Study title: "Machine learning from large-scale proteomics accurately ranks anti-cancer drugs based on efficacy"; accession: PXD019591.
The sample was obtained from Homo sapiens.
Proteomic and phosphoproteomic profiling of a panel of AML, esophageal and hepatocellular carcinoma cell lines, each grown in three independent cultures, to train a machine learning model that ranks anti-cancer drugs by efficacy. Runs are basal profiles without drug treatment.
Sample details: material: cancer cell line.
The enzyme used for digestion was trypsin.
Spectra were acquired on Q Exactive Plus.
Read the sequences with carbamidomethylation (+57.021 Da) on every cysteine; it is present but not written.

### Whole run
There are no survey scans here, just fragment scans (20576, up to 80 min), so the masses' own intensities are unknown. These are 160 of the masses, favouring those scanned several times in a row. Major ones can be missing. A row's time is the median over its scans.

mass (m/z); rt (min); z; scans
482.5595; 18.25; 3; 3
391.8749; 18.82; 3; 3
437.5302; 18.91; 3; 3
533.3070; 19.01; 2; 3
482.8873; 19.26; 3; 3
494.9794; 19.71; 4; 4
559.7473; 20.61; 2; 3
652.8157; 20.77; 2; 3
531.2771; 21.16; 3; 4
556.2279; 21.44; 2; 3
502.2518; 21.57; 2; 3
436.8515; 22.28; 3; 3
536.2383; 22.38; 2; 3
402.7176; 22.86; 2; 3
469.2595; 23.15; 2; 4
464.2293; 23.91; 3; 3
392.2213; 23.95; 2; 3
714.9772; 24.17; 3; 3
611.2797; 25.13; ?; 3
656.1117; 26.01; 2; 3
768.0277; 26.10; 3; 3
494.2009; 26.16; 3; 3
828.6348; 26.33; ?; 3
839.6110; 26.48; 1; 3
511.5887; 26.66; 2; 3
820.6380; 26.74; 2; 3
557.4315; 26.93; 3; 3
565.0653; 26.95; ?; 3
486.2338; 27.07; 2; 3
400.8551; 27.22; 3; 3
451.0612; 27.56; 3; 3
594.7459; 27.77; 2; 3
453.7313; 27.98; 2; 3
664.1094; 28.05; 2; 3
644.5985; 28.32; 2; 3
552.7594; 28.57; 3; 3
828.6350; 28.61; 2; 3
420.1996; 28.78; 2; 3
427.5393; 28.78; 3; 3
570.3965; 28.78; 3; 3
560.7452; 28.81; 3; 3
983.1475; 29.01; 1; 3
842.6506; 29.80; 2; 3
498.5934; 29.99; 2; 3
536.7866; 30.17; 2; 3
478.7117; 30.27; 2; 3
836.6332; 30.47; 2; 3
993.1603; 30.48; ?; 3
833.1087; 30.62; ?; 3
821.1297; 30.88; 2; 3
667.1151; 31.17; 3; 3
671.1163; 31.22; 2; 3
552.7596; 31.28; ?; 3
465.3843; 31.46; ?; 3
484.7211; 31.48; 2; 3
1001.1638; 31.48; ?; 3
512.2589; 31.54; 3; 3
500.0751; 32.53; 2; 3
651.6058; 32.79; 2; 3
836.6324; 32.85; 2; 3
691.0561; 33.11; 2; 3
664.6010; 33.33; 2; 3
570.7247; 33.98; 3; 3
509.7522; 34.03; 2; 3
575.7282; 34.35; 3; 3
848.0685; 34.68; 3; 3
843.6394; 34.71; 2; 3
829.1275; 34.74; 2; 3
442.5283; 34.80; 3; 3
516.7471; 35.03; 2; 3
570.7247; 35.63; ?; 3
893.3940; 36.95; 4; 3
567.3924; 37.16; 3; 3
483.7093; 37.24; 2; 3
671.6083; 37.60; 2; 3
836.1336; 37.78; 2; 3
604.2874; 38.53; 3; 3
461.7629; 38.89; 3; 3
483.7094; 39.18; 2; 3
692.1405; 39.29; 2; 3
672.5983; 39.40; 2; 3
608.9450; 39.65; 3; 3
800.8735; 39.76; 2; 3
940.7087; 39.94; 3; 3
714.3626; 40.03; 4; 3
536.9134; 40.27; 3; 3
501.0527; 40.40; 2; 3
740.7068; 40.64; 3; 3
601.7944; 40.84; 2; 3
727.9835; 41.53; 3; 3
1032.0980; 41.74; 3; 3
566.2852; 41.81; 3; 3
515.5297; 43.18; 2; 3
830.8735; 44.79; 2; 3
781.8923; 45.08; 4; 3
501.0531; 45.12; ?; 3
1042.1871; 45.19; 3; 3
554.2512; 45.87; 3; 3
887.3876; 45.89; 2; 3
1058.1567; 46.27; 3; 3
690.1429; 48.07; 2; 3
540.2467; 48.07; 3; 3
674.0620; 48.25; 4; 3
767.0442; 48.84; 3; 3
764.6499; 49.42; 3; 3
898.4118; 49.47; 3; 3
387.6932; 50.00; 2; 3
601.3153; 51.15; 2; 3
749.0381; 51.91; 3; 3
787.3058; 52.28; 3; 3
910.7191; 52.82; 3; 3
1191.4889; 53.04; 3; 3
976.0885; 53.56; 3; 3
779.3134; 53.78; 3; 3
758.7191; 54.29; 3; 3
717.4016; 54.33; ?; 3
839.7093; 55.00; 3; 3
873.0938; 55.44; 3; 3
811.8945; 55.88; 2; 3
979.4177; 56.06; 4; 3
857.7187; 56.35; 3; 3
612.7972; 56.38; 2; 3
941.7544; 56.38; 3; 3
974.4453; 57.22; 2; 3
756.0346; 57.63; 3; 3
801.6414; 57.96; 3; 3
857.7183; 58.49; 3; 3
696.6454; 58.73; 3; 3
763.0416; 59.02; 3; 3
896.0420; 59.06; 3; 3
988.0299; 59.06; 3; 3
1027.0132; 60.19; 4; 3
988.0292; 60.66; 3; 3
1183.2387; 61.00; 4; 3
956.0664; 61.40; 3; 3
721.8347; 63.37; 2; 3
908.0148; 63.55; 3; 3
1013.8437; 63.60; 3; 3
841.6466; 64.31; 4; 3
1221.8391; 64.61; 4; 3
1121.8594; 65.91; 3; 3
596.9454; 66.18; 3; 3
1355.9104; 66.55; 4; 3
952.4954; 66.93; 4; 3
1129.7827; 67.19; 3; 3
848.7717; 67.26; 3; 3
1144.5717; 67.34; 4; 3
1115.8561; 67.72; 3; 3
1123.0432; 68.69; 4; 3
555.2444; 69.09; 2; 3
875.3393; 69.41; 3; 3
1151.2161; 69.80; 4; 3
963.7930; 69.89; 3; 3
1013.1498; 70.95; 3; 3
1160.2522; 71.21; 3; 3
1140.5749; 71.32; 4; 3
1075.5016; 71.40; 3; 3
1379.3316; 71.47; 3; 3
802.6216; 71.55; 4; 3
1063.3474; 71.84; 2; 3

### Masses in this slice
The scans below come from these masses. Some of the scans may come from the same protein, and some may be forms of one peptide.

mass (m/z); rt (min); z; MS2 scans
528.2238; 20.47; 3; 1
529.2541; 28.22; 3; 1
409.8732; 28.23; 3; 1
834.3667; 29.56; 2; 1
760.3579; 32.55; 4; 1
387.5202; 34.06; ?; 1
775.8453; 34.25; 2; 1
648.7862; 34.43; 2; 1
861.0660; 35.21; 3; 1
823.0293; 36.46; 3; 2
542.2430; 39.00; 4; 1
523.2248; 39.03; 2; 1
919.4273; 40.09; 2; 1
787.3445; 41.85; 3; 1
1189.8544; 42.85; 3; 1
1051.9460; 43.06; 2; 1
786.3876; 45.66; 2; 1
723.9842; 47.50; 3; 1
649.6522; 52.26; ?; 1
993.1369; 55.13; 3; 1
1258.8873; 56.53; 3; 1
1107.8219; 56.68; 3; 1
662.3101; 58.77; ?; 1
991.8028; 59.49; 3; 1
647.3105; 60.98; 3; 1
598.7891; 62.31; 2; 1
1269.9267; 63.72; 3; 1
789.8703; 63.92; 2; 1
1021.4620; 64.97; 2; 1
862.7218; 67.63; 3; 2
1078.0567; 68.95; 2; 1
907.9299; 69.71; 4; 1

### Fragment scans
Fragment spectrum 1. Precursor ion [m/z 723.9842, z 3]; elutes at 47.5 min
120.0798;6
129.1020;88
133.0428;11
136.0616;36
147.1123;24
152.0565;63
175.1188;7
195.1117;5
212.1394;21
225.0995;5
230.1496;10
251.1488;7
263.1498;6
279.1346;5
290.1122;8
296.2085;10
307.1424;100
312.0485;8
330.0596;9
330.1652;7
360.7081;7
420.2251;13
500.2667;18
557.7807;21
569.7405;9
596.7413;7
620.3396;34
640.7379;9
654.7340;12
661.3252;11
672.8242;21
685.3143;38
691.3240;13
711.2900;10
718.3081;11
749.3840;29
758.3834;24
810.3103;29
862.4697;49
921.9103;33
Explained peaks:
ion	m/z
y1 +K	147.1123
y2 +C	307.1424
y3 +I	420.2251
y5 +SL	620.3396
y6 +E	749.3840
y7 +L	862.4697
y8(2+) +H	500.2667
y9(2+) +D	557.7807
y11(2+) +TE	672.8242
b2 +KT	230.1496
b11(2+)	654.7340
y1-18	129.1020
y2-17	290.1122
y16-98(2+)	921.9103
b2-18	212.1394
b14-18(2+)	810.3103
precursor-98(3+)	691.3240
precursor-17(3+)	718.3081
HL internal	251.1488
LES internal	330.1652
imm. C(cam)	133.0428
Possible identities:
  KTS[Phospho]DANETEDHLESLICK - 0.95

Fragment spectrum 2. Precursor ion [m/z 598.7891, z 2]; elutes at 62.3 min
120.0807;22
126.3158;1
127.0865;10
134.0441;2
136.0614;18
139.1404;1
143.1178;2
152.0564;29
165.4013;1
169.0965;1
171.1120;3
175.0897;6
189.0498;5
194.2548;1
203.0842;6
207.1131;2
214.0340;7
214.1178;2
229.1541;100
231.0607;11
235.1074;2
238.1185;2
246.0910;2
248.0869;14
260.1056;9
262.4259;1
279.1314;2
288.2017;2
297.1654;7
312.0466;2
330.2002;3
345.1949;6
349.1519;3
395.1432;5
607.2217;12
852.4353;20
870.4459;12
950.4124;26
Explained peaks:
ion	m/z
y2 +PL	229.1541
y3 +T	330.2002
b3 +ARS[Phospho]	395.1432
b5 +PD	607.2217
b3-98	297.1654
b8-98	870.4459
b8-18	950.4124
imm. F	120.0807
Possible identities:
  ARS[Phospho]PDLFTPL - 0.65

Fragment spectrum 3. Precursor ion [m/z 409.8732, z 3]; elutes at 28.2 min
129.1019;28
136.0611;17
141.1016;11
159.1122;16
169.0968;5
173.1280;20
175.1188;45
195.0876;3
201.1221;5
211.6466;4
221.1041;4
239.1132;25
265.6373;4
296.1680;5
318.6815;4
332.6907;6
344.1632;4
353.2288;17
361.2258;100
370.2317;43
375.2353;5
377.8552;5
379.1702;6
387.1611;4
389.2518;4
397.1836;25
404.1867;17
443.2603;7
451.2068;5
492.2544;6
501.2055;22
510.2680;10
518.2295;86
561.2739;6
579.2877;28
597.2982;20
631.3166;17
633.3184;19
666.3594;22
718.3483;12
Explained peaks:
ion	m/z
y1 +R	175.1188
y3 +ND	404.1867
y4 +N	518.2295
y5 +L	631.3166
y6 +S	718.3483
b2 +HT	239.1132
b4 +TG	397.1836
b5 +L	510.2680
b6 +S	597.2982
y3-17	387.1611
y4-17	501.2055
b2-18	221.1041
b4-18	379.1702
b5-18	492.2544
b6-18	579.2877
LS-28 internal	173.1280
LS internal	201.1221
Possible identities:
  HTTGLSLNNDR - 0.99

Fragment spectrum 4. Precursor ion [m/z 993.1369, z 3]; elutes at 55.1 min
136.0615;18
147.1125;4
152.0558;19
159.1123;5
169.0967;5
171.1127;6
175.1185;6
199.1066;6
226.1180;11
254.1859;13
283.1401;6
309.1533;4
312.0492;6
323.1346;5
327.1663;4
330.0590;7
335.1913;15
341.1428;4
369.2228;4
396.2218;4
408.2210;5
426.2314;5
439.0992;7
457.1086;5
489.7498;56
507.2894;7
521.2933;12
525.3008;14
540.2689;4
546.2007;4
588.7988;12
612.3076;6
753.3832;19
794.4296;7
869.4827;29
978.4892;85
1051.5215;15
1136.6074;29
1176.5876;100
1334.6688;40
Explained peaks:
ion	m/z
y1 +K	147.1125
y3 +ST	335.1913
y5 +SV	521.2933
y7 +TM	753.3832
y9 +PQ	978.4892
y9(2+)	489.7498
y10(2+) +T	540.2689
y11 +P	1176.5876
y11(2+)	588.7988
y13 +GT	1334.6688
b5-98	426.2314
b6-98	525.3008
b9-98	869.4827
LG internal	171.1127
PT internal	199.1066
PQ internal	226.1180
TPQ-18 internal	309.1533
TPQ internal	327.1663
Possible identities:
  LS[Phospho]VGSVTSRPST[Phospho]PTLGTPTPQTMSVSTK - 0.25
  LSVGS[Phospho]VTSRPST[Phospho]PTLGTPTPQTMSVSTK - 0.20
  LSVGSVTS[Phospho]RPST[Phospho]PTLGTPTPQTMSVSTK - 0.10
  LS[Phospho]VGSVTSRPS[Phospho]TPTLGTPTPQTMSVSTK - 0.10
The peaks do not settle the modification site.

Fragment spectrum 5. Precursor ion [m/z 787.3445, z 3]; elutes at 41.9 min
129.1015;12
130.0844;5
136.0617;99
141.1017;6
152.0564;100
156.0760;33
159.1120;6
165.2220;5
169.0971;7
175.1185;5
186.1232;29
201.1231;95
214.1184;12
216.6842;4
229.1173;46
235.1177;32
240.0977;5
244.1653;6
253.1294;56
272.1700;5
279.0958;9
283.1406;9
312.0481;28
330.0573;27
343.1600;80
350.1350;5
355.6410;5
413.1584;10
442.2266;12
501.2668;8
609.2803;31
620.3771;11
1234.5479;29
Explained peaks:
ion	m/z
y1 +H	156.0760
y2 +P	253.1294
y3 +C	413.1584
y5 +PV	609.2803
b2 +DI	229.1173
b3 +N	343.1600
b4 +V	442.2266
y2-18	235.1177
y11-98	1234.5479
a2	201.1231
NV-28 internal	186.1232
NV internal	214.1184
Possible identities:
  DINVSVGSQQPDTKDS[Phospho]PVCPH - 0.80
  DINVSVGSQQPDT[Phospho]KDSPVCPH - 0.05
The peaks do not settle the modification site.

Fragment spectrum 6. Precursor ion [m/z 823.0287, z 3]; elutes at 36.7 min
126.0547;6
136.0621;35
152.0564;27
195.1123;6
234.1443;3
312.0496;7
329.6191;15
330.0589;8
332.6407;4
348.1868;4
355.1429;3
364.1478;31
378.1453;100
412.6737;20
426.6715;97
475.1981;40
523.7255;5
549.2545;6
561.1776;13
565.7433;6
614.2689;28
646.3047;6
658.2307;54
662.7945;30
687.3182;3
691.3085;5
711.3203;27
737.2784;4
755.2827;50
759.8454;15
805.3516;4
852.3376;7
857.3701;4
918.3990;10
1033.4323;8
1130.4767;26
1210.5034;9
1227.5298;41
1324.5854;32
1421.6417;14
Explained peaks:
ion	m/z
y2 +SK	234.1443
y3 +N	348.1868
y9	1033.4323
y10 +P	1130.4767
y10(2+)	565.7433
y11 +P	1227.5298
y11(2+)	614.2689
y12 +P	1324.5854
y12(2+)	662.7945
y13 +P	1421.6417
y13(2+)	711.3203
y14(2+) +P	759.8454
b5	561.1776
b6 +P	658.2307
b7 +P	755.2827
b8 +P	852.3376
y11-17	1210.5034
b7-18	737.2784
PP internal	195.1123
CPP internal	355.1429
Possible identities:
  MGPDCPPPPPPPPPNNNNNN[Deamidated]NSK - 0.30
  MGPDCPPPPPPPPPNNNN[Deamidated]NNNSK - 0.25
  MGPDCPPPPPPPPPNNNNN[Deamidated]NNSK - 0.20
  MGPDCPPPPPPPPPN[Deamidated]NNNNNNSK - 0.20
The peaks do not settle the modification site.

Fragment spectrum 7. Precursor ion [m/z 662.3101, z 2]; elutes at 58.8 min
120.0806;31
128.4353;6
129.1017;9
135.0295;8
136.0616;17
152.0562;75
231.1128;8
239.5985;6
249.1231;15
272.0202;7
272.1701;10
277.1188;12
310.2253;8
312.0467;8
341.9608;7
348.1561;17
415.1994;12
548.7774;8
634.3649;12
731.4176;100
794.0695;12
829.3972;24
Explained peaks:
ion	m/z
y2 +PR	272.1701
y7	829.3972
y7(2+)	415.1994
b2 +EF	277.1188
b3 +A	348.1561
y6-98	634.3649
y7-98	731.4176
a2	249.1231
imm. F	120.0806
Possible identities:
  EFAFPPPVS[Phospho]PR - 0.99

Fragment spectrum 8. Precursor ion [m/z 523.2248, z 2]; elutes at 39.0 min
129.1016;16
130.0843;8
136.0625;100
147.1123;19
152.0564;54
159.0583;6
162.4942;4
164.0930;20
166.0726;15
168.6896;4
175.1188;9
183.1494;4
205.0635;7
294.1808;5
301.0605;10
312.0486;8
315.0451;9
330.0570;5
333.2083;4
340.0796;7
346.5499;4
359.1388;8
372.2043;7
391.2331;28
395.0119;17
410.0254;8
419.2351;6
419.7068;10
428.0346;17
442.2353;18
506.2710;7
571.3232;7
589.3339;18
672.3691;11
Explained peaks:
ion	m/z
y1 +K	147.1123
y2 +F	294.1808
y3 +P	391.2331
y5 +PT	589.3339
b2 +M[Oxidation]G	205.0635
y1-18	129.1016
y1-17	130.0843
y5-18	571.3232
y6-98	672.3691
y7-98(2+)	372.2043
b4-98	359.1388
Possible identities:
  M[Oxidation]GAT[Phospho]PTPFK - 0.98

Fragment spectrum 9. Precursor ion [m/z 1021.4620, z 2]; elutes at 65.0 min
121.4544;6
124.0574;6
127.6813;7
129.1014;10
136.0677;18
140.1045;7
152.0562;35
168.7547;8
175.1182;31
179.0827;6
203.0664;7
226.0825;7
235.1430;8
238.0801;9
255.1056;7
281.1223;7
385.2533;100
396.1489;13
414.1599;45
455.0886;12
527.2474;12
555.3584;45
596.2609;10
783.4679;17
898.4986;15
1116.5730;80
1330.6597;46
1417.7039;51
Explained peaks:
ion	m/z
y1 +R	175.1182
y3 +PL	385.2533
y5 +GI	555.3584
y7 +EV	783.4679
y8 +D	898.4986
y10 +SM	1116.5730
y12 +DV	1330.6597
y13 +S	1417.7039
b4-98	414.1599
b5-98	527.2474
SD internal	203.0664
Possible identities:
  S[Phospho]TQDLSDVSMDEVGIPLR - 0.65
  ST[Phospho]QDLSDVSMDEVGIPLR - 0.35
The peaks do not settle the modification site.

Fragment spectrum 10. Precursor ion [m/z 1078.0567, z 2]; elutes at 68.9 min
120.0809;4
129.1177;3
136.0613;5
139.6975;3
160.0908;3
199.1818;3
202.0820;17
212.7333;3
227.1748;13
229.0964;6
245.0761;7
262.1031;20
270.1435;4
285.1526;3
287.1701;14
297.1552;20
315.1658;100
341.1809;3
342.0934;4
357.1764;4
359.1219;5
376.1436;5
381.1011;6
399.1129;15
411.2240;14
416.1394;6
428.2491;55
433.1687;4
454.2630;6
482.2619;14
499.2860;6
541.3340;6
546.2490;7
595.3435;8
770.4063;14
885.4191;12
Explained peaks:
ion	m/z
y2 +NE	262.1031
y3 +N	376.1436
y4 +G	433.1687
y5 +L	546.2490
b2 +NS	202.0820
b3 +L	315.1658
b4 +L	428.2491
b5 +I	541.3340
y2-17	245.0761
y3-17	359.1219
y4-17	416.1394
b3-18	297.1552
b4-17	411.2240
b6-17	595.3435
a3	287.1701
LL-28 internal	199.1818
LL internal	227.1748
PTA internal	270.1435
PTAS internal	357.1764
Possible identities:
  NSLLIAPMPTASTAQILGNNE - 0.90

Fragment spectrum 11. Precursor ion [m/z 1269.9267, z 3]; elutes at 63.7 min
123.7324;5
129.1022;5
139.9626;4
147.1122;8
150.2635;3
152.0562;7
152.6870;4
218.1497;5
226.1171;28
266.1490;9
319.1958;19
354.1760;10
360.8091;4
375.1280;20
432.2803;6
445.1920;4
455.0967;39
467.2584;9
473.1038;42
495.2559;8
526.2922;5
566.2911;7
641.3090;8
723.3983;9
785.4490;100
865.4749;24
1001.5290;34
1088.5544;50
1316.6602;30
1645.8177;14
Explained peaks:
ion	m/z
y1 +K	147.1122
y2 +A	218.1497
y3 +T	319.1958
y4 +L	432.2803
y7 +PQQ	785.4490
y9 +SE	1001.5290
y10 +S	1088.5544
y12 +DL	1316.6602
y15 +SEL	1645.8177
b8	723.3983
b10 +AA	865.4749
y1-18	129.1022
PQ internal	226.1171
PPA internal	266.1490
PQQ internal	354.1760
SELD internal	445.1920
PQQL internal	467.2584
PPASAA internal	495.2559
PVSELD internal	641.3090
Possible identities:
  LVSPPASAAASS[Phospho]PSSSPS[Phospho]PQPVSELDLSSEPQQLTAK - 0.20
  LVSPPASAAASSPSSS[Phospho]PS[Phospho]PQPVSELDLSSEPQQLTAK - 0.20
  LVSPPASAAASS[Phospho]PSSS[Phospho]PSPQPVSELDLSSEPQQLTAK - 0.15
The peaks do not settle the modification site.

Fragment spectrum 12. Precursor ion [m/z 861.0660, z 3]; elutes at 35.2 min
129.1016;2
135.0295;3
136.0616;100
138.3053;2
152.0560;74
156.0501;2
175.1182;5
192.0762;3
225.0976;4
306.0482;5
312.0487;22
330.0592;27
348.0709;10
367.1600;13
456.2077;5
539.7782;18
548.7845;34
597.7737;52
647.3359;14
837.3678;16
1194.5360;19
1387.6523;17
Explained peaks:
ion	m/z
y1 +R	175.1182
y5	647.3359
y10	1194.5360
y10(2+)	597.7737
b2 +HS	225.0976
b8	837.3678
b14	1387.6523
y10-98(2+)	548.7845
PPGD internal	367.1600
Possible identities:
  HSPTSEPTPPGDALPPVSS[Phospho]PHTHR - 0.50
  HSPTSEPTPPGDALPPVS[Phospho]SPHTHR - 0.10
The peaks do not settle the modification site.

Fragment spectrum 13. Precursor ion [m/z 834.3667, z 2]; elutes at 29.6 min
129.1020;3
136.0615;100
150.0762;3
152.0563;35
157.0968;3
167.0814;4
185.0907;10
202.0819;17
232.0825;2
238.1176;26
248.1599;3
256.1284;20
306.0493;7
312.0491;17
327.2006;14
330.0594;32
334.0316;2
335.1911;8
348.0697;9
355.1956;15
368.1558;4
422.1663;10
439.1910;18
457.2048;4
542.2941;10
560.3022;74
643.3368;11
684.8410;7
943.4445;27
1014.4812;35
Explained peaks:
ion	m/z
y2 +TK	248.1599
y3 +S	335.1911
y6 +PGA	560.3022
b2 +SN	202.0819
b5 +PSA	457.2048
y1-18	129.1020
y6-18	542.2941
y7-98	643.3368
y10-98	943.4445
y11-98	1014.4812
y15-98(2+)	684.8410
b4-18	368.1558
b5-18	439.1910
PS-28 internal	157.0968
PS-18 internal	167.0814
PS internal	185.0907
PSA-18 internal	238.1176
PSA internal	256.1284
PSAV internal	355.1956
Possible identities:
  SNPSAVAGNET[Phospho]PGASTK - 0.99

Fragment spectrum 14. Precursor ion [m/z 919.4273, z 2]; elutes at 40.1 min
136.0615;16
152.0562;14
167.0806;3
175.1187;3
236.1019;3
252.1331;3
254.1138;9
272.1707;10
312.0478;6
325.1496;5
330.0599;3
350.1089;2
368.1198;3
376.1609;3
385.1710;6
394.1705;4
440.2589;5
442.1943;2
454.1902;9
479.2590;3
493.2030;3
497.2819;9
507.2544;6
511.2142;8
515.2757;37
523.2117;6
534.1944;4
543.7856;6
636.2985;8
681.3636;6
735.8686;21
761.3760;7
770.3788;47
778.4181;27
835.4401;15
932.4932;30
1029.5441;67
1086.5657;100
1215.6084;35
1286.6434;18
Explained peaks:
ion	m/z
y1 +R	175.1187
y2 +P	272.1707
y4 +PA	440.2589
y5 +G	497.2819
y7 +PS	681.3636
y8 +P	778.4181
y9 +G	835.4401
y10 +P	932.4932
y11 +P	1029.5441
y11(2+)	515.2757
y12 +G	1086.5657
y12(2+)	543.7856
y13 +E	1215.6084
y14 +A	1286.6434
y16(2+) +PS	735.8686
b3 +LSS[Phospho]	368.1198
y17-98(2+)	770.3788
b3-18	350.1089
b5-18	534.1944
GPP internal	252.1331
PSAE internal	385.1710
PSAEG internal	442.1943
PPSGPA internal	507.2544
Possible identities:
  LSS[Phospho]PSAEGPPGPPSGPAPR - 0.95

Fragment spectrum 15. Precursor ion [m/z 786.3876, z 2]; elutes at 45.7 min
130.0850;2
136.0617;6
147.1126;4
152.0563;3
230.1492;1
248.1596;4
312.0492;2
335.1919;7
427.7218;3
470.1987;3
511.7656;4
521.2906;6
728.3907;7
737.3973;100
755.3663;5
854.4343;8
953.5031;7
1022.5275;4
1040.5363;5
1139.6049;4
Explained peaks:
ion	m/z
y1 +K	147.1126
y2 +T	248.1596
y3 +S	335.1919
y5 +SV	521.2906
y1-17	130.0850
y2-18	230.1492
b4-98	470.1987
b7-98	755.3663
b8-98	854.4343
b8-98(2+)	427.7218
b9-98	953.5031
b10-98	1040.5363
b11-98	1139.6049
precursor-98(2+)	737.3973
Possible identities:
  S[Phospho]REDLTAVVSVSTK - 0.85
  SREDLT[Phospho]AVVSVSTK - 0.10
The peaks do not settle the modification site.

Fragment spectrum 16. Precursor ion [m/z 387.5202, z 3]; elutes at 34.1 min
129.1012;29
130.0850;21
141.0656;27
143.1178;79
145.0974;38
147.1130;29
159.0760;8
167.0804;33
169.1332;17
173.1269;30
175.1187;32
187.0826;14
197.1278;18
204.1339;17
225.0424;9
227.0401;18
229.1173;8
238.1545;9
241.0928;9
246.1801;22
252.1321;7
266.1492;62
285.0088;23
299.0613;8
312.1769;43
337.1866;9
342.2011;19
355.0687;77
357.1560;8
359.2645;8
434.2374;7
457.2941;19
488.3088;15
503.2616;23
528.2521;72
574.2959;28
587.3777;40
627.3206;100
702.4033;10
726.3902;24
Explained peaks:
ion	m/z
y1 +R	175.1187
y2 +H	312.1769
y4 +SE	528.2521
y5 +V	627.3206
y6 +V	726.3902
b4-98	337.1866
a2	143.1178
Possible identities:
  GIS[Phospho]PVVSEHR - 0.99

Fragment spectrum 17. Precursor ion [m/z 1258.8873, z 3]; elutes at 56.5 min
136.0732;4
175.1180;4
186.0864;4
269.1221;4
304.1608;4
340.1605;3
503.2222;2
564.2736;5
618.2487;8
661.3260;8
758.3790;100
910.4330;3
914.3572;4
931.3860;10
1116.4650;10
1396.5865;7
Explained peaks:
ion	m/z
y1 +R	175.1180
y2 +E	304.1608
y4 +PY	564.2736
y5 +P	661.3260
y6 +P	758.3790
y12	1396.5865
b2 +GQ	186.0864
b4 +PG	340.1605
b10	931.3860
b12 +GQ	1116.4650
b10-17	914.3572
PGN internal	269.1221
PGNAY internal	503.2222
PGNAYD internal	618.2487
imm. Y	136.0732
Possible identities:
  GQPGNAYDGAGQPSAAYLSMSQGAVANANST[Phospho]PPPYER - 0.50
  GQPGNAYDGAGQPSAAYLSMSQGAVANANS[Phospho]TPPPYER - 0.35
The peaks do not settle the modification site.

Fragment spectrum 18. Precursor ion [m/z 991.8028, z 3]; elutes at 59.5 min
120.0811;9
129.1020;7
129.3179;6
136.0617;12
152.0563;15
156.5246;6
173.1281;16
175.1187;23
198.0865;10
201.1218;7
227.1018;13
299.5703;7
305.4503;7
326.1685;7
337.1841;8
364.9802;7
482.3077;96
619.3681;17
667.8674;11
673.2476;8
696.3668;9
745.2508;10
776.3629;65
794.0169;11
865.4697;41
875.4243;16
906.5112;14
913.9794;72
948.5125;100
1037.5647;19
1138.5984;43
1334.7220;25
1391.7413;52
Explained peaks:
ion	m/z
y1 +R	175.1187
y4 +PPI	482.3077
y5 +H	619.3681
y8 +TSV	906.5112
y9 +M	1037.5647
y10 +T	1138.5984
y12 +PV	1334.7220
y12(2+)	667.8674
y13 +G	1391.7413
y13(2+)	696.3668
y17(2+)	865.4697
b2 +TV	201.1218
y19-98(2+)	948.5125
a2	173.1281
Possible identities:
  TVQS[Phospho]PNSSVPS[Phospho]PGLAGPVTMTSVHPPIR - 0.75
  TVQSPNS[Phospho]SVPS[Phospho]PGLAGPVTMTSVHPPIR - 0.05
  TVQSPNSS[Phospho]VPS[Phospho]PGLAGPVTMTSVHPPIR - 0.05
The peaks do not settle the modification site.

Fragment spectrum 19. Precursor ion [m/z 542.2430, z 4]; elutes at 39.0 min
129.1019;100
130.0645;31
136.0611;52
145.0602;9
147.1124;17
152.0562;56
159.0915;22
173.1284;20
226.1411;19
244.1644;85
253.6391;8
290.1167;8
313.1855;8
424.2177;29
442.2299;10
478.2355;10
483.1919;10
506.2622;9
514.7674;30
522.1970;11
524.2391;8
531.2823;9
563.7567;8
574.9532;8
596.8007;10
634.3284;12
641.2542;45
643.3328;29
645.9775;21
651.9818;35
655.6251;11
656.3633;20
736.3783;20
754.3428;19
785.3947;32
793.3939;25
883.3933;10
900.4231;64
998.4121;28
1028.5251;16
Explained peaks:
ion	m/z
y1 +K	147.1124
y2 +P	244.1644
y5 +TES[Phospho]	641.2542
y6 +L	754.3428
y7 +E	883.3933
y8 +D	998.4121
y9(2+) +K	563.7567
y17(3+)	655.6251
b6	483.1919
y1-18	129.1019
y3-98	313.1855
y4-98	442.2299
y4-18	522.1970
y6-98	656.3633
y7-98	785.3947
y8-98	900.4231
y9-98	1028.5251
y9-98(2+)	514.7674
y12-98(2+)	643.3328
y13-98(2+)	736.3783
y14-98(2+)	793.3939
b7-18(2+)	290.1167
GS internal	145.0602
imm. W	159.0915
Possible identities:
  GGSGSHNWGTVKDELTES[Phospho]PK - 0.99

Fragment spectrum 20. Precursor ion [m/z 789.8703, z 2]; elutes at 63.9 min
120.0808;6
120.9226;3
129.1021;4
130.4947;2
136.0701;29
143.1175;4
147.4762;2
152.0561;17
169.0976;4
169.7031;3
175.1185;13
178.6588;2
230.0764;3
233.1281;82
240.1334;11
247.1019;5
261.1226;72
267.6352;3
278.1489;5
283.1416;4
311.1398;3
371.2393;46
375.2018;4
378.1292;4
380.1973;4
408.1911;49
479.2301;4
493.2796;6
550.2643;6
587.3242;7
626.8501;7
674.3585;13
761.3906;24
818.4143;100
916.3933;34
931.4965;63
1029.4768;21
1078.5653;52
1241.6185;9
Explained peaks:
ion	m/z
y1 +R	175.1185
y3 +PV	371.2393
y8	916.3933
y9 +L	1029.4768
b3 +AAP	240.1334
b5 +YF	550.2643
y5-98	587.3242
y6-98	674.3585
y7-98	761.3906
y8-98	818.4143
y9-98	931.4965
y10-98	1078.5653
y11-98	1241.6185
AP internal	169.0976
PY-28 internal	233.1281
PY internal	261.1226
YF-28 internal	283.1416
YF internal	311.1398
PYF internal	408.1911
APYF internal	479.2301
imm. F	120.0808
Possible identities:
  AAPYFLGSSFS[Phospho]PVR - 0.95

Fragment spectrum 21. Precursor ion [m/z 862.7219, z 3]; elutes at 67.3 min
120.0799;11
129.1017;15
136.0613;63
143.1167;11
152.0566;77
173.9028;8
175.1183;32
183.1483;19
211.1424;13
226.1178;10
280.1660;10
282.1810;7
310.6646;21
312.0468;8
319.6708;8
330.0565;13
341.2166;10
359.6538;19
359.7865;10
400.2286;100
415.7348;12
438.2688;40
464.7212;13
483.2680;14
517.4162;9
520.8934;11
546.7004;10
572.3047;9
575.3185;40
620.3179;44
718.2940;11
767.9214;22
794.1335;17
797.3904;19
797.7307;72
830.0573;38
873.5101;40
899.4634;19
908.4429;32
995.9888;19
Explained peaks:
ion	m/z
y1 +R	175.1183
y3 +PQ	400.2286
y5 +HT[Phospho]	718.2940
y5(2+)	359.6538
y7(2+) +PI	464.7212
b5	575.3185
y4-98	483.2680
y5-98	620.3179
y5-98(2+)	310.6646
y7-98(2+)	415.7348
b3-17	282.1810
precursor-98(3+)	830.0573
imm. F	120.0799
Possible identities:
  KGLEFPMTDLDMLS[Phospho]PIHT[Phospho]PQR - 0.90

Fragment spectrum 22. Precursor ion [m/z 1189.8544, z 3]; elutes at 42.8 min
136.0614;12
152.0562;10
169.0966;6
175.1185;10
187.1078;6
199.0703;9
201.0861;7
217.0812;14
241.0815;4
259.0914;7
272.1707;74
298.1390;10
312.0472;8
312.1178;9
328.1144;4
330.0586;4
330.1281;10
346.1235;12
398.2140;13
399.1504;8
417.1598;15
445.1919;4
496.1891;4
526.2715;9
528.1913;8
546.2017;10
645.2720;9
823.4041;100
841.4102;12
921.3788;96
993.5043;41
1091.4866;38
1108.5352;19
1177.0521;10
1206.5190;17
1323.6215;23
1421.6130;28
Explained peaks: nothing assigned
Possible identities: not identified

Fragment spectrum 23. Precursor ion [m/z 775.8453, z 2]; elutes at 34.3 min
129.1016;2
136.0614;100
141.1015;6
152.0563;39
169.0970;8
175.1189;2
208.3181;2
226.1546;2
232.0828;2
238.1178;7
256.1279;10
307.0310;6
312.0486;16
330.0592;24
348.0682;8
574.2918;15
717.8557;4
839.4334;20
Explained peaks:
ion	m/z
y1 +R	175.1189
y5	574.2918
b2 +PA	169.0970
b3 +S	256.1279
y8-98	839.4334
b3-18	238.1178
a2	141.1015
Possible identities:
  PASVDGSPVS[Phospho]PSTNR - 0.75

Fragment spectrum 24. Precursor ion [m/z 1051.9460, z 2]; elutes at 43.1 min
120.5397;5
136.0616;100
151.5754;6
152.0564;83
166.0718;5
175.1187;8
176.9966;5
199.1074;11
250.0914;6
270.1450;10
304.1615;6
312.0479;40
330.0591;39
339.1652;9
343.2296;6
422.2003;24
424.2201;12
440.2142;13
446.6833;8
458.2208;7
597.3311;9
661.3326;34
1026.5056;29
Explained peaks:
ion	m/z
y1 +R	175.1187
y2 +E	304.1615
y5 +PM[Oxidation]I	661.3326
b2 +TP	199.1074
b3 +A	270.1450
b5 +ST	458.2208
y5-64	597.3311
y9-98	1026.5056
b4-18	339.1652
b5-18	440.2142
Possible identities:
  TPASTPVS[Phospho]GTPQAS[Phospho]PM[Oxidation]IER - 0.30
  TPASTPVSGT[Phospho]PQAS[Phospho]PM[Oxidation]IER - 0.25
  TPAS[Phospho]TPVSGTPQAS[Phospho]PM[Oxidation]IER - 0.15
  TPAST[Phospho]PVSGTPQAS[Phospho]PM[Oxidation]IER - 0.15
The peaks do not settle the modification site.

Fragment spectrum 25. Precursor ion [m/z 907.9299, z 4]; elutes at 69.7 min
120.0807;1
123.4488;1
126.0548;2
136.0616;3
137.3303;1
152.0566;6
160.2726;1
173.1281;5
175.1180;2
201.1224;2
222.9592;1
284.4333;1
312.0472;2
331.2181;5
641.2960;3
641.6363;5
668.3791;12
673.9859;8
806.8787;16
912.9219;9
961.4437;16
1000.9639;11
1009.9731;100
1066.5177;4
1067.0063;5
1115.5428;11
Explained peaks:
ion	m/z
y1 +R	175.1180
y2 +R	331.2181
y14(2+)	806.8787
y16(2+) +PD	912.9219
y17(2+) +P	961.4437
y17(3+)	641.2960
y18(2+) +P	1009.9731
y19(2+) +I	1066.5177
b2 +SI	201.1224
y18-18(2+)	1000.9639
a2	173.1281
y17(3+) iso1	641.6363
Possible identities:
  SIS[Phospho]TVNLSENSSVVIPPPDYLECLSMGAAADRR - 0.30
  SISTVNLSENSS[Phospho]VVIPPPDYLECLSMGAAADRR - 0.15
  SISTVNLS[Phospho]ENSSVVIPPPDYLECLSMGAAADRR - 0.15
  SISTVNLSENS[Phospho]SVVIPPPDYLECLSMGAAADRR - 0.15
The peaks do not settle the modification site.

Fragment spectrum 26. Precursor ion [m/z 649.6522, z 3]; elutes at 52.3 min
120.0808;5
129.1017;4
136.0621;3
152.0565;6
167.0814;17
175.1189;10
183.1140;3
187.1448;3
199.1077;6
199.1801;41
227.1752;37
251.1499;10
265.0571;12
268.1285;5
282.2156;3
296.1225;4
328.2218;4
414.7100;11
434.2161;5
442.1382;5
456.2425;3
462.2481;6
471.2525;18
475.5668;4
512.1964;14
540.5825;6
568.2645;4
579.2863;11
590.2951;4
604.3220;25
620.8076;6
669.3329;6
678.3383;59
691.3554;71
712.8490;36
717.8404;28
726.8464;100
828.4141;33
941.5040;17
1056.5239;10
Explained peaks:
ion	m/z
y1 +R	175.1189
y3 +QM	434.2161
y5 +GL	604.3220
y6 +S	691.3554
y7 +H	828.4141
y7(2+)	414.7100
y8 +L	941.5040
y8(2+)	471.2525
y9 +D	1056.5239
y10(2+) +T	579.2863
y12(2+) +PT	678.3383
y14(3+) +PS[Phospho]	540.5825
b2 +LL	227.1752
b3 +T	328.2218
y8-18(2+)	462.2481
y11-18(2+)	620.8076
y12-18(2+)	669.3329
y13-98(2+)	712.8490
a2	199.1801
TP internal	199.1077
LH internal	251.1499
PS[Phospho] internal	265.0571
Possible identities:
  LLTPS[Phospho]PTTDLHSGLQMR - 0.85
  LLTPSPT[Phospho]TDLHSGLQMR - 0.15
The peaks do not settle the modification site.

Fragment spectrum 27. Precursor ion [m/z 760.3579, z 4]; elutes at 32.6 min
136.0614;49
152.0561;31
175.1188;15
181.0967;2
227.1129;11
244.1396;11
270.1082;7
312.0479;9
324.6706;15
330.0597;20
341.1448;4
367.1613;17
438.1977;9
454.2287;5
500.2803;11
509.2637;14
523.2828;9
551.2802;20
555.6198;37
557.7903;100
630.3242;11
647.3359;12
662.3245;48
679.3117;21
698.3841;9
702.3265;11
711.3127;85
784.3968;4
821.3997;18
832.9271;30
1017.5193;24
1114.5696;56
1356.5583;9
Explained peaks:
ion	m/z
y1 +R	175.1188
y5	647.3359
y7 +SS	821.3997
y9 +PV	1017.5193
y9(2+)	509.2637
y10 +P	1114.5696
y10(2+)	557.7903
y15(2+)	784.3968
y16(2+) +P	832.9271
y16(3+)	555.6198
b12-18	1356.5583
PGD internal	270.1082
PGDA internal	341.1448
PPGD internal	367.1613
PPGDA internal	438.1977
PGDAL internal	454.2287
PPGDAL internal	551.2802
Possible identities:
  NSQKHS[Phospho]PTSEPTPPGDALPPVSSPHTHR - 0.45
  NSQKHSPTSEPT[Phospho]PPGDALPPVSSPHTHR - 0.15
  NSQKHSPTS[Phospho]EPTPPGDALPPVSSPHTHR - 0.10
  NS[Phospho]QKHSPTSEPTPPGDALPPVSSPHTHR - 0.10
The peaks do not settle the modification site.

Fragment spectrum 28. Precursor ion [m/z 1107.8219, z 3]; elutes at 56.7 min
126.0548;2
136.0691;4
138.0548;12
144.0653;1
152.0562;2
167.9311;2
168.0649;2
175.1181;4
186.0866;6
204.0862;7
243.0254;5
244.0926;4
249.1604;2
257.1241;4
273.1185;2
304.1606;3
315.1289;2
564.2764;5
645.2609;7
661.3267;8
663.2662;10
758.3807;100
Explained peaks:
ion	m/z
y1 +R	175.1181
y2 +E	304.1606
y4 +PY	564.2764
y5 +P	661.3267
y6 +P	758.3807
b7	663.2662
b7-18	645.2609
GQ internal	186.0866
DGA internal	244.0926
AGQ internal	257.1241
SQG internal	273.1185
Possible identities:
  AYDGAGQPSAAYLSMSQGAVANANST[Phospho]PPPYER - 0.25
  AYDGAGQPSAAYLSMSQGAVANANS[Phospho]TPPPYER - 0.20
  AYDGAGQPS[Phospho]AAYLSMSQGAVANANSTPPPYER - 0.05
The peaks do not settle the modification site.

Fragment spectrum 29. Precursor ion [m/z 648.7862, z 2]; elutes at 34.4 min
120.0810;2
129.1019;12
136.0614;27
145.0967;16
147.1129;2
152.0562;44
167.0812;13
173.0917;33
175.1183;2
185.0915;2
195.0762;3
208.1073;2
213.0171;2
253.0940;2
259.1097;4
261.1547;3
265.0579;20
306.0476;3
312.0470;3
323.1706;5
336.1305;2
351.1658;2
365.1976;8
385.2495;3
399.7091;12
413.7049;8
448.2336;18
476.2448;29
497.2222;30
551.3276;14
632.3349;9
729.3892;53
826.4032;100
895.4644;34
Explained peaks:
ion	m/z
y1 +K	147.1129
y2 +N	261.1547
y4 +SQ	476.2448
y6 +GV	632.3349
y7 +P	729.3892
y7(2+)	365.1976
y9(2+) +PS[Phospho]	497.2222
b2 +TA	173.0917
y1-18	129.1019
y8-98(2+)	399.7091
y9-98	895.4644
y9-98(2+)	448.2336
a2	145.0967
PS[Phospho] internal	265.0579
Possible identities:
  TAMPS[Phospho]PGVSQNK - 0.99

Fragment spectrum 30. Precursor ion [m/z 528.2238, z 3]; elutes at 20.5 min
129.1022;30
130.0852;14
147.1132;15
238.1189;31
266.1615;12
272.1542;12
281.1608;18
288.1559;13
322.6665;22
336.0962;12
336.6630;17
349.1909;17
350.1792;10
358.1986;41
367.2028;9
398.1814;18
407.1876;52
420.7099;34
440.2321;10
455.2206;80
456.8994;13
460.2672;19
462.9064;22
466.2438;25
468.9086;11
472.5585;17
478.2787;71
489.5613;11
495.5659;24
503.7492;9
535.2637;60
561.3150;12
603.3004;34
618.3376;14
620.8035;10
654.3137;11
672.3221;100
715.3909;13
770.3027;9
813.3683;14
Explained peaks:
ion	m/z
y1 +K	147.1132
y4 +PPH	478.2787
y7 +PGT[Phospho]	813.3683
y7(2+)	407.1876
y12(3+)	472.5585
b6	770.3027
y1-18	129.1022
y1-17	130.0852
y2-18	266.1615
y4-18	460.2672
y5-98	561.3150
y5-98(2+)	281.1608
y6-98	618.3376
y7-98	715.3909
y7-98(2+)	358.1986
y7-18(2+)	398.1814
b5-98	535.2637
b6-98	672.3221
b6-98(2+)	336.6630
precursor-98(3+)	495.5659
PGT[Phospho] internal	336.0962
PRPD internal	466.2438
PRPDH internal	603.3004
Possible identities:
  S[Phospho]PRPDHPGT[Phospho]PPHK - 0.99

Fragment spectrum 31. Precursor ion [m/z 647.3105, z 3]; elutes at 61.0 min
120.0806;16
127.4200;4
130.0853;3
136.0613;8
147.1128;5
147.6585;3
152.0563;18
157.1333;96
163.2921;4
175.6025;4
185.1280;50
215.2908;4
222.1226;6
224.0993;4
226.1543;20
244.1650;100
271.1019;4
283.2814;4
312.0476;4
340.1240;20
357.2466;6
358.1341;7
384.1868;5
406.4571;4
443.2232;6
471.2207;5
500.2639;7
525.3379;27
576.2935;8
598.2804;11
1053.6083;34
Explained peaks:
ion	m/z
y1 +K	147.1128
y2 +P	244.1650
y3 +L	357.2466
y5 +PA	525.3379
y9(2+)	500.2639
b2 +AL	185.1280
y1-17	130.0853
y2-18	226.1543
y8-17(2+)	443.2232
a2	157.1333
Possible identities:
  ALSSGGSITS[Phospho]PPLS[Phospho]PALPK - 0.35
  ALSSGGS[Phospho]ITSPPLS[Phospho]PALPK - 0.15
  ALSS[Phospho]GGSITSPPLS[Phospho]PALPK - 0.15
  ALS[Phospho]SGGSITSPPLS[Phospho]PALPK - 0.10
The peaks do not settle the modification site.

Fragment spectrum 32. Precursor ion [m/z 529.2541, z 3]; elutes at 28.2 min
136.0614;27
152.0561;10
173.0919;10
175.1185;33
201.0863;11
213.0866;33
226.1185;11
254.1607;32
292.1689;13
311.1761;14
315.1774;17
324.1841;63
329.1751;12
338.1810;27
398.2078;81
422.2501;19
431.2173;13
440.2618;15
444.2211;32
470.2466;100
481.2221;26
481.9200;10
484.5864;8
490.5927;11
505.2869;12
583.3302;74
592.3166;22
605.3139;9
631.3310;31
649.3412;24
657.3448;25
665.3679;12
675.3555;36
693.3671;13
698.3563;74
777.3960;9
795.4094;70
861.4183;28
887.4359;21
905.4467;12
Explained peaks:
ion	m/z
y1 +R	175.1185
y4 +ASH	470.2466
y5 +L	583.3302
y5(2+)	292.1689
y6 +D	698.3563
y7 +P	795.4094
y7(2+)	398.2078
b2 +PR	254.1607
b4 +PA	422.2501
y7-18	777.3960
b5-18	505.2869
b6-18	592.3166
b7-98	693.3671
b9-98	905.4467
AT internal	173.0919
PD internal	213.0866
Possible identities:
  PRPATST[Phospho]PDLASHR - 0.40
  PRPATS[Phospho]TPDLASHR - 0.35
  PRPAT[Phospho]STPDLASHR - 0.20
The peaks do not settle the modification site.

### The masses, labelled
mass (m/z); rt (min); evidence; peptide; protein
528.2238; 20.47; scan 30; S[Phospho]PRPDHPGT[Phospho]PPHK; WEE1
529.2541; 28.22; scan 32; PRPATST[Phospho]PDLASHR (site uncertain); PTPN14
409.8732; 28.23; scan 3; HTTGLSLNNDR; MTTP
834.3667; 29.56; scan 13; SNPSAVAGNET[Phospho]PGASTK; TJP2
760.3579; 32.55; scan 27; NSQKHS[Phospho]PTSEPTPPGDALPPVSSPHTHR (site uncertain); EPS8L2
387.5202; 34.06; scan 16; GIS[Phospho]PVVSEHR; ATXN2
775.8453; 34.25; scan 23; PASVDGSPVS[Phospho]PSTNR (uncertain); IRS1, if the peptide is right
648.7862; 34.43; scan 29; TAMPS[Phospho]PGVSQNK; BCL9L
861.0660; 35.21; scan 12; HSPTSEPTPPGDALPPVSS[Phospho]PHTHR (uncertain); EPS8L2, if the peptide is right
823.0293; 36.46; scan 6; MGPDCPPPPPPPPPNNNNNN[Deamidated]NSK (site uncertain); PEG10
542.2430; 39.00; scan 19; GGSGSHNWGTVKDELTES[Phospho]PK; SERBP1
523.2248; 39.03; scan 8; M[Oxidation]GAT[Phospho]PTPFK; TJP2
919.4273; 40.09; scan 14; LSS[Phospho]PSAEGPPGPPSGPAPR; TOM1
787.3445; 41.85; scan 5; DINVSVGSQQPDTKDS[Phospho]PVCPH (site uncertain); LRBA
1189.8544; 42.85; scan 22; no label; -
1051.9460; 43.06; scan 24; TPASTPVS[Phospho]GTPQAS[Phospho]PM[Oxidation]IER (site uncertain); BAIAP2L1
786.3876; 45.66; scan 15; S[Phospho]REDLTAVVSVSTK (site uncertain); TJP2
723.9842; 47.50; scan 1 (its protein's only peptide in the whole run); KTS[Phospho]DANETEDHLESLICK; NCBP1 (rests on one peptide)
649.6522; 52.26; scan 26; LLTPS[Phospho]PTTDLHSGLQMR (site uncertain); PLEKHA4
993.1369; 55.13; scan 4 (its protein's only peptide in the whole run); LS[Phospho]VGSVTSRPST[Phospho]PTLGTPTPQTMSVSTK (only a guess); TAF9, if the peptide is right (rests on one peptide)
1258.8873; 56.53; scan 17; GQPGNAYDGAGQPSAAYLSMSQGAVANANST[Phospho]PPPYER (site uncertain); RBM14
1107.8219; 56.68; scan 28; AYDGAGQPSAAYLSMSQGAVANANST[Phospho]PPPYER (only a guess); RBM14, if the peptide is right
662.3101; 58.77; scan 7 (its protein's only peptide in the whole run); EFAFPPPVS[Phospho]PR; CBLB (rests on one peptide)
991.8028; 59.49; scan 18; TVQS[Phospho]PNSSVPS[Phospho]PGLAGPVTMTSVHPPIR (site uncertain); TRIM24
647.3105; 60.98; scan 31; ALSSGGSITS[Phospho]PPLS[Phospho]PALPK (only a guess); GIGYF2, if the peptide is right
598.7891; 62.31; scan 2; ARS[Phospho]PDLFTPL (uncertain); PLEKHA4, if the peptide is right
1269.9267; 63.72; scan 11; LVSPPASAAASS[Phospho]PSSSPS[Phospho]PQPVSELDLSSEPQQLTAK (only a guess); LSM14B (or a close relative), if the peptide is right
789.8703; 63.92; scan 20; AAPYFLGSSFS[Phospho]PVR; WEE1
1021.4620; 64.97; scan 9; S[Phospho]TQDLSDVSMDEVGIPLR (site uncertain); SORBS1
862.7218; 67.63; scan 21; KGLEFPMTDLDMLS[Phospho]PIHT[Phospho]PQR; TOM1
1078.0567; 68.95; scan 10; NSLLIAPMPTASTAQILGNNE; RRM1
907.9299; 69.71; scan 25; SIS[Phospho]TVNLSENSSVVIPPPDYLECLSMGAAADRR (only a guess); BAIAP2L1, if the peptide is right

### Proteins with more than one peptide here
- Scans 8, 13 and 15: 3 peptides of Tight junction protein 2 (TJP2, Q9UDY2). These scans cover residues 452-460, 702-715 and 1017-1033 of its 1190 residues.
- Scans 14 and 21: 2 peptides of Target of Myb1 membrane trafficking protein (TOM1, O60784). These scans cover residues 147-167 and 460-478 of its 492 residues.
- Scans 20 and 30: 2 peptides of Wee1-like protein kinase (WEE1, P30291). These scans cover residues 129-142 and 165-177 of its 646 residues.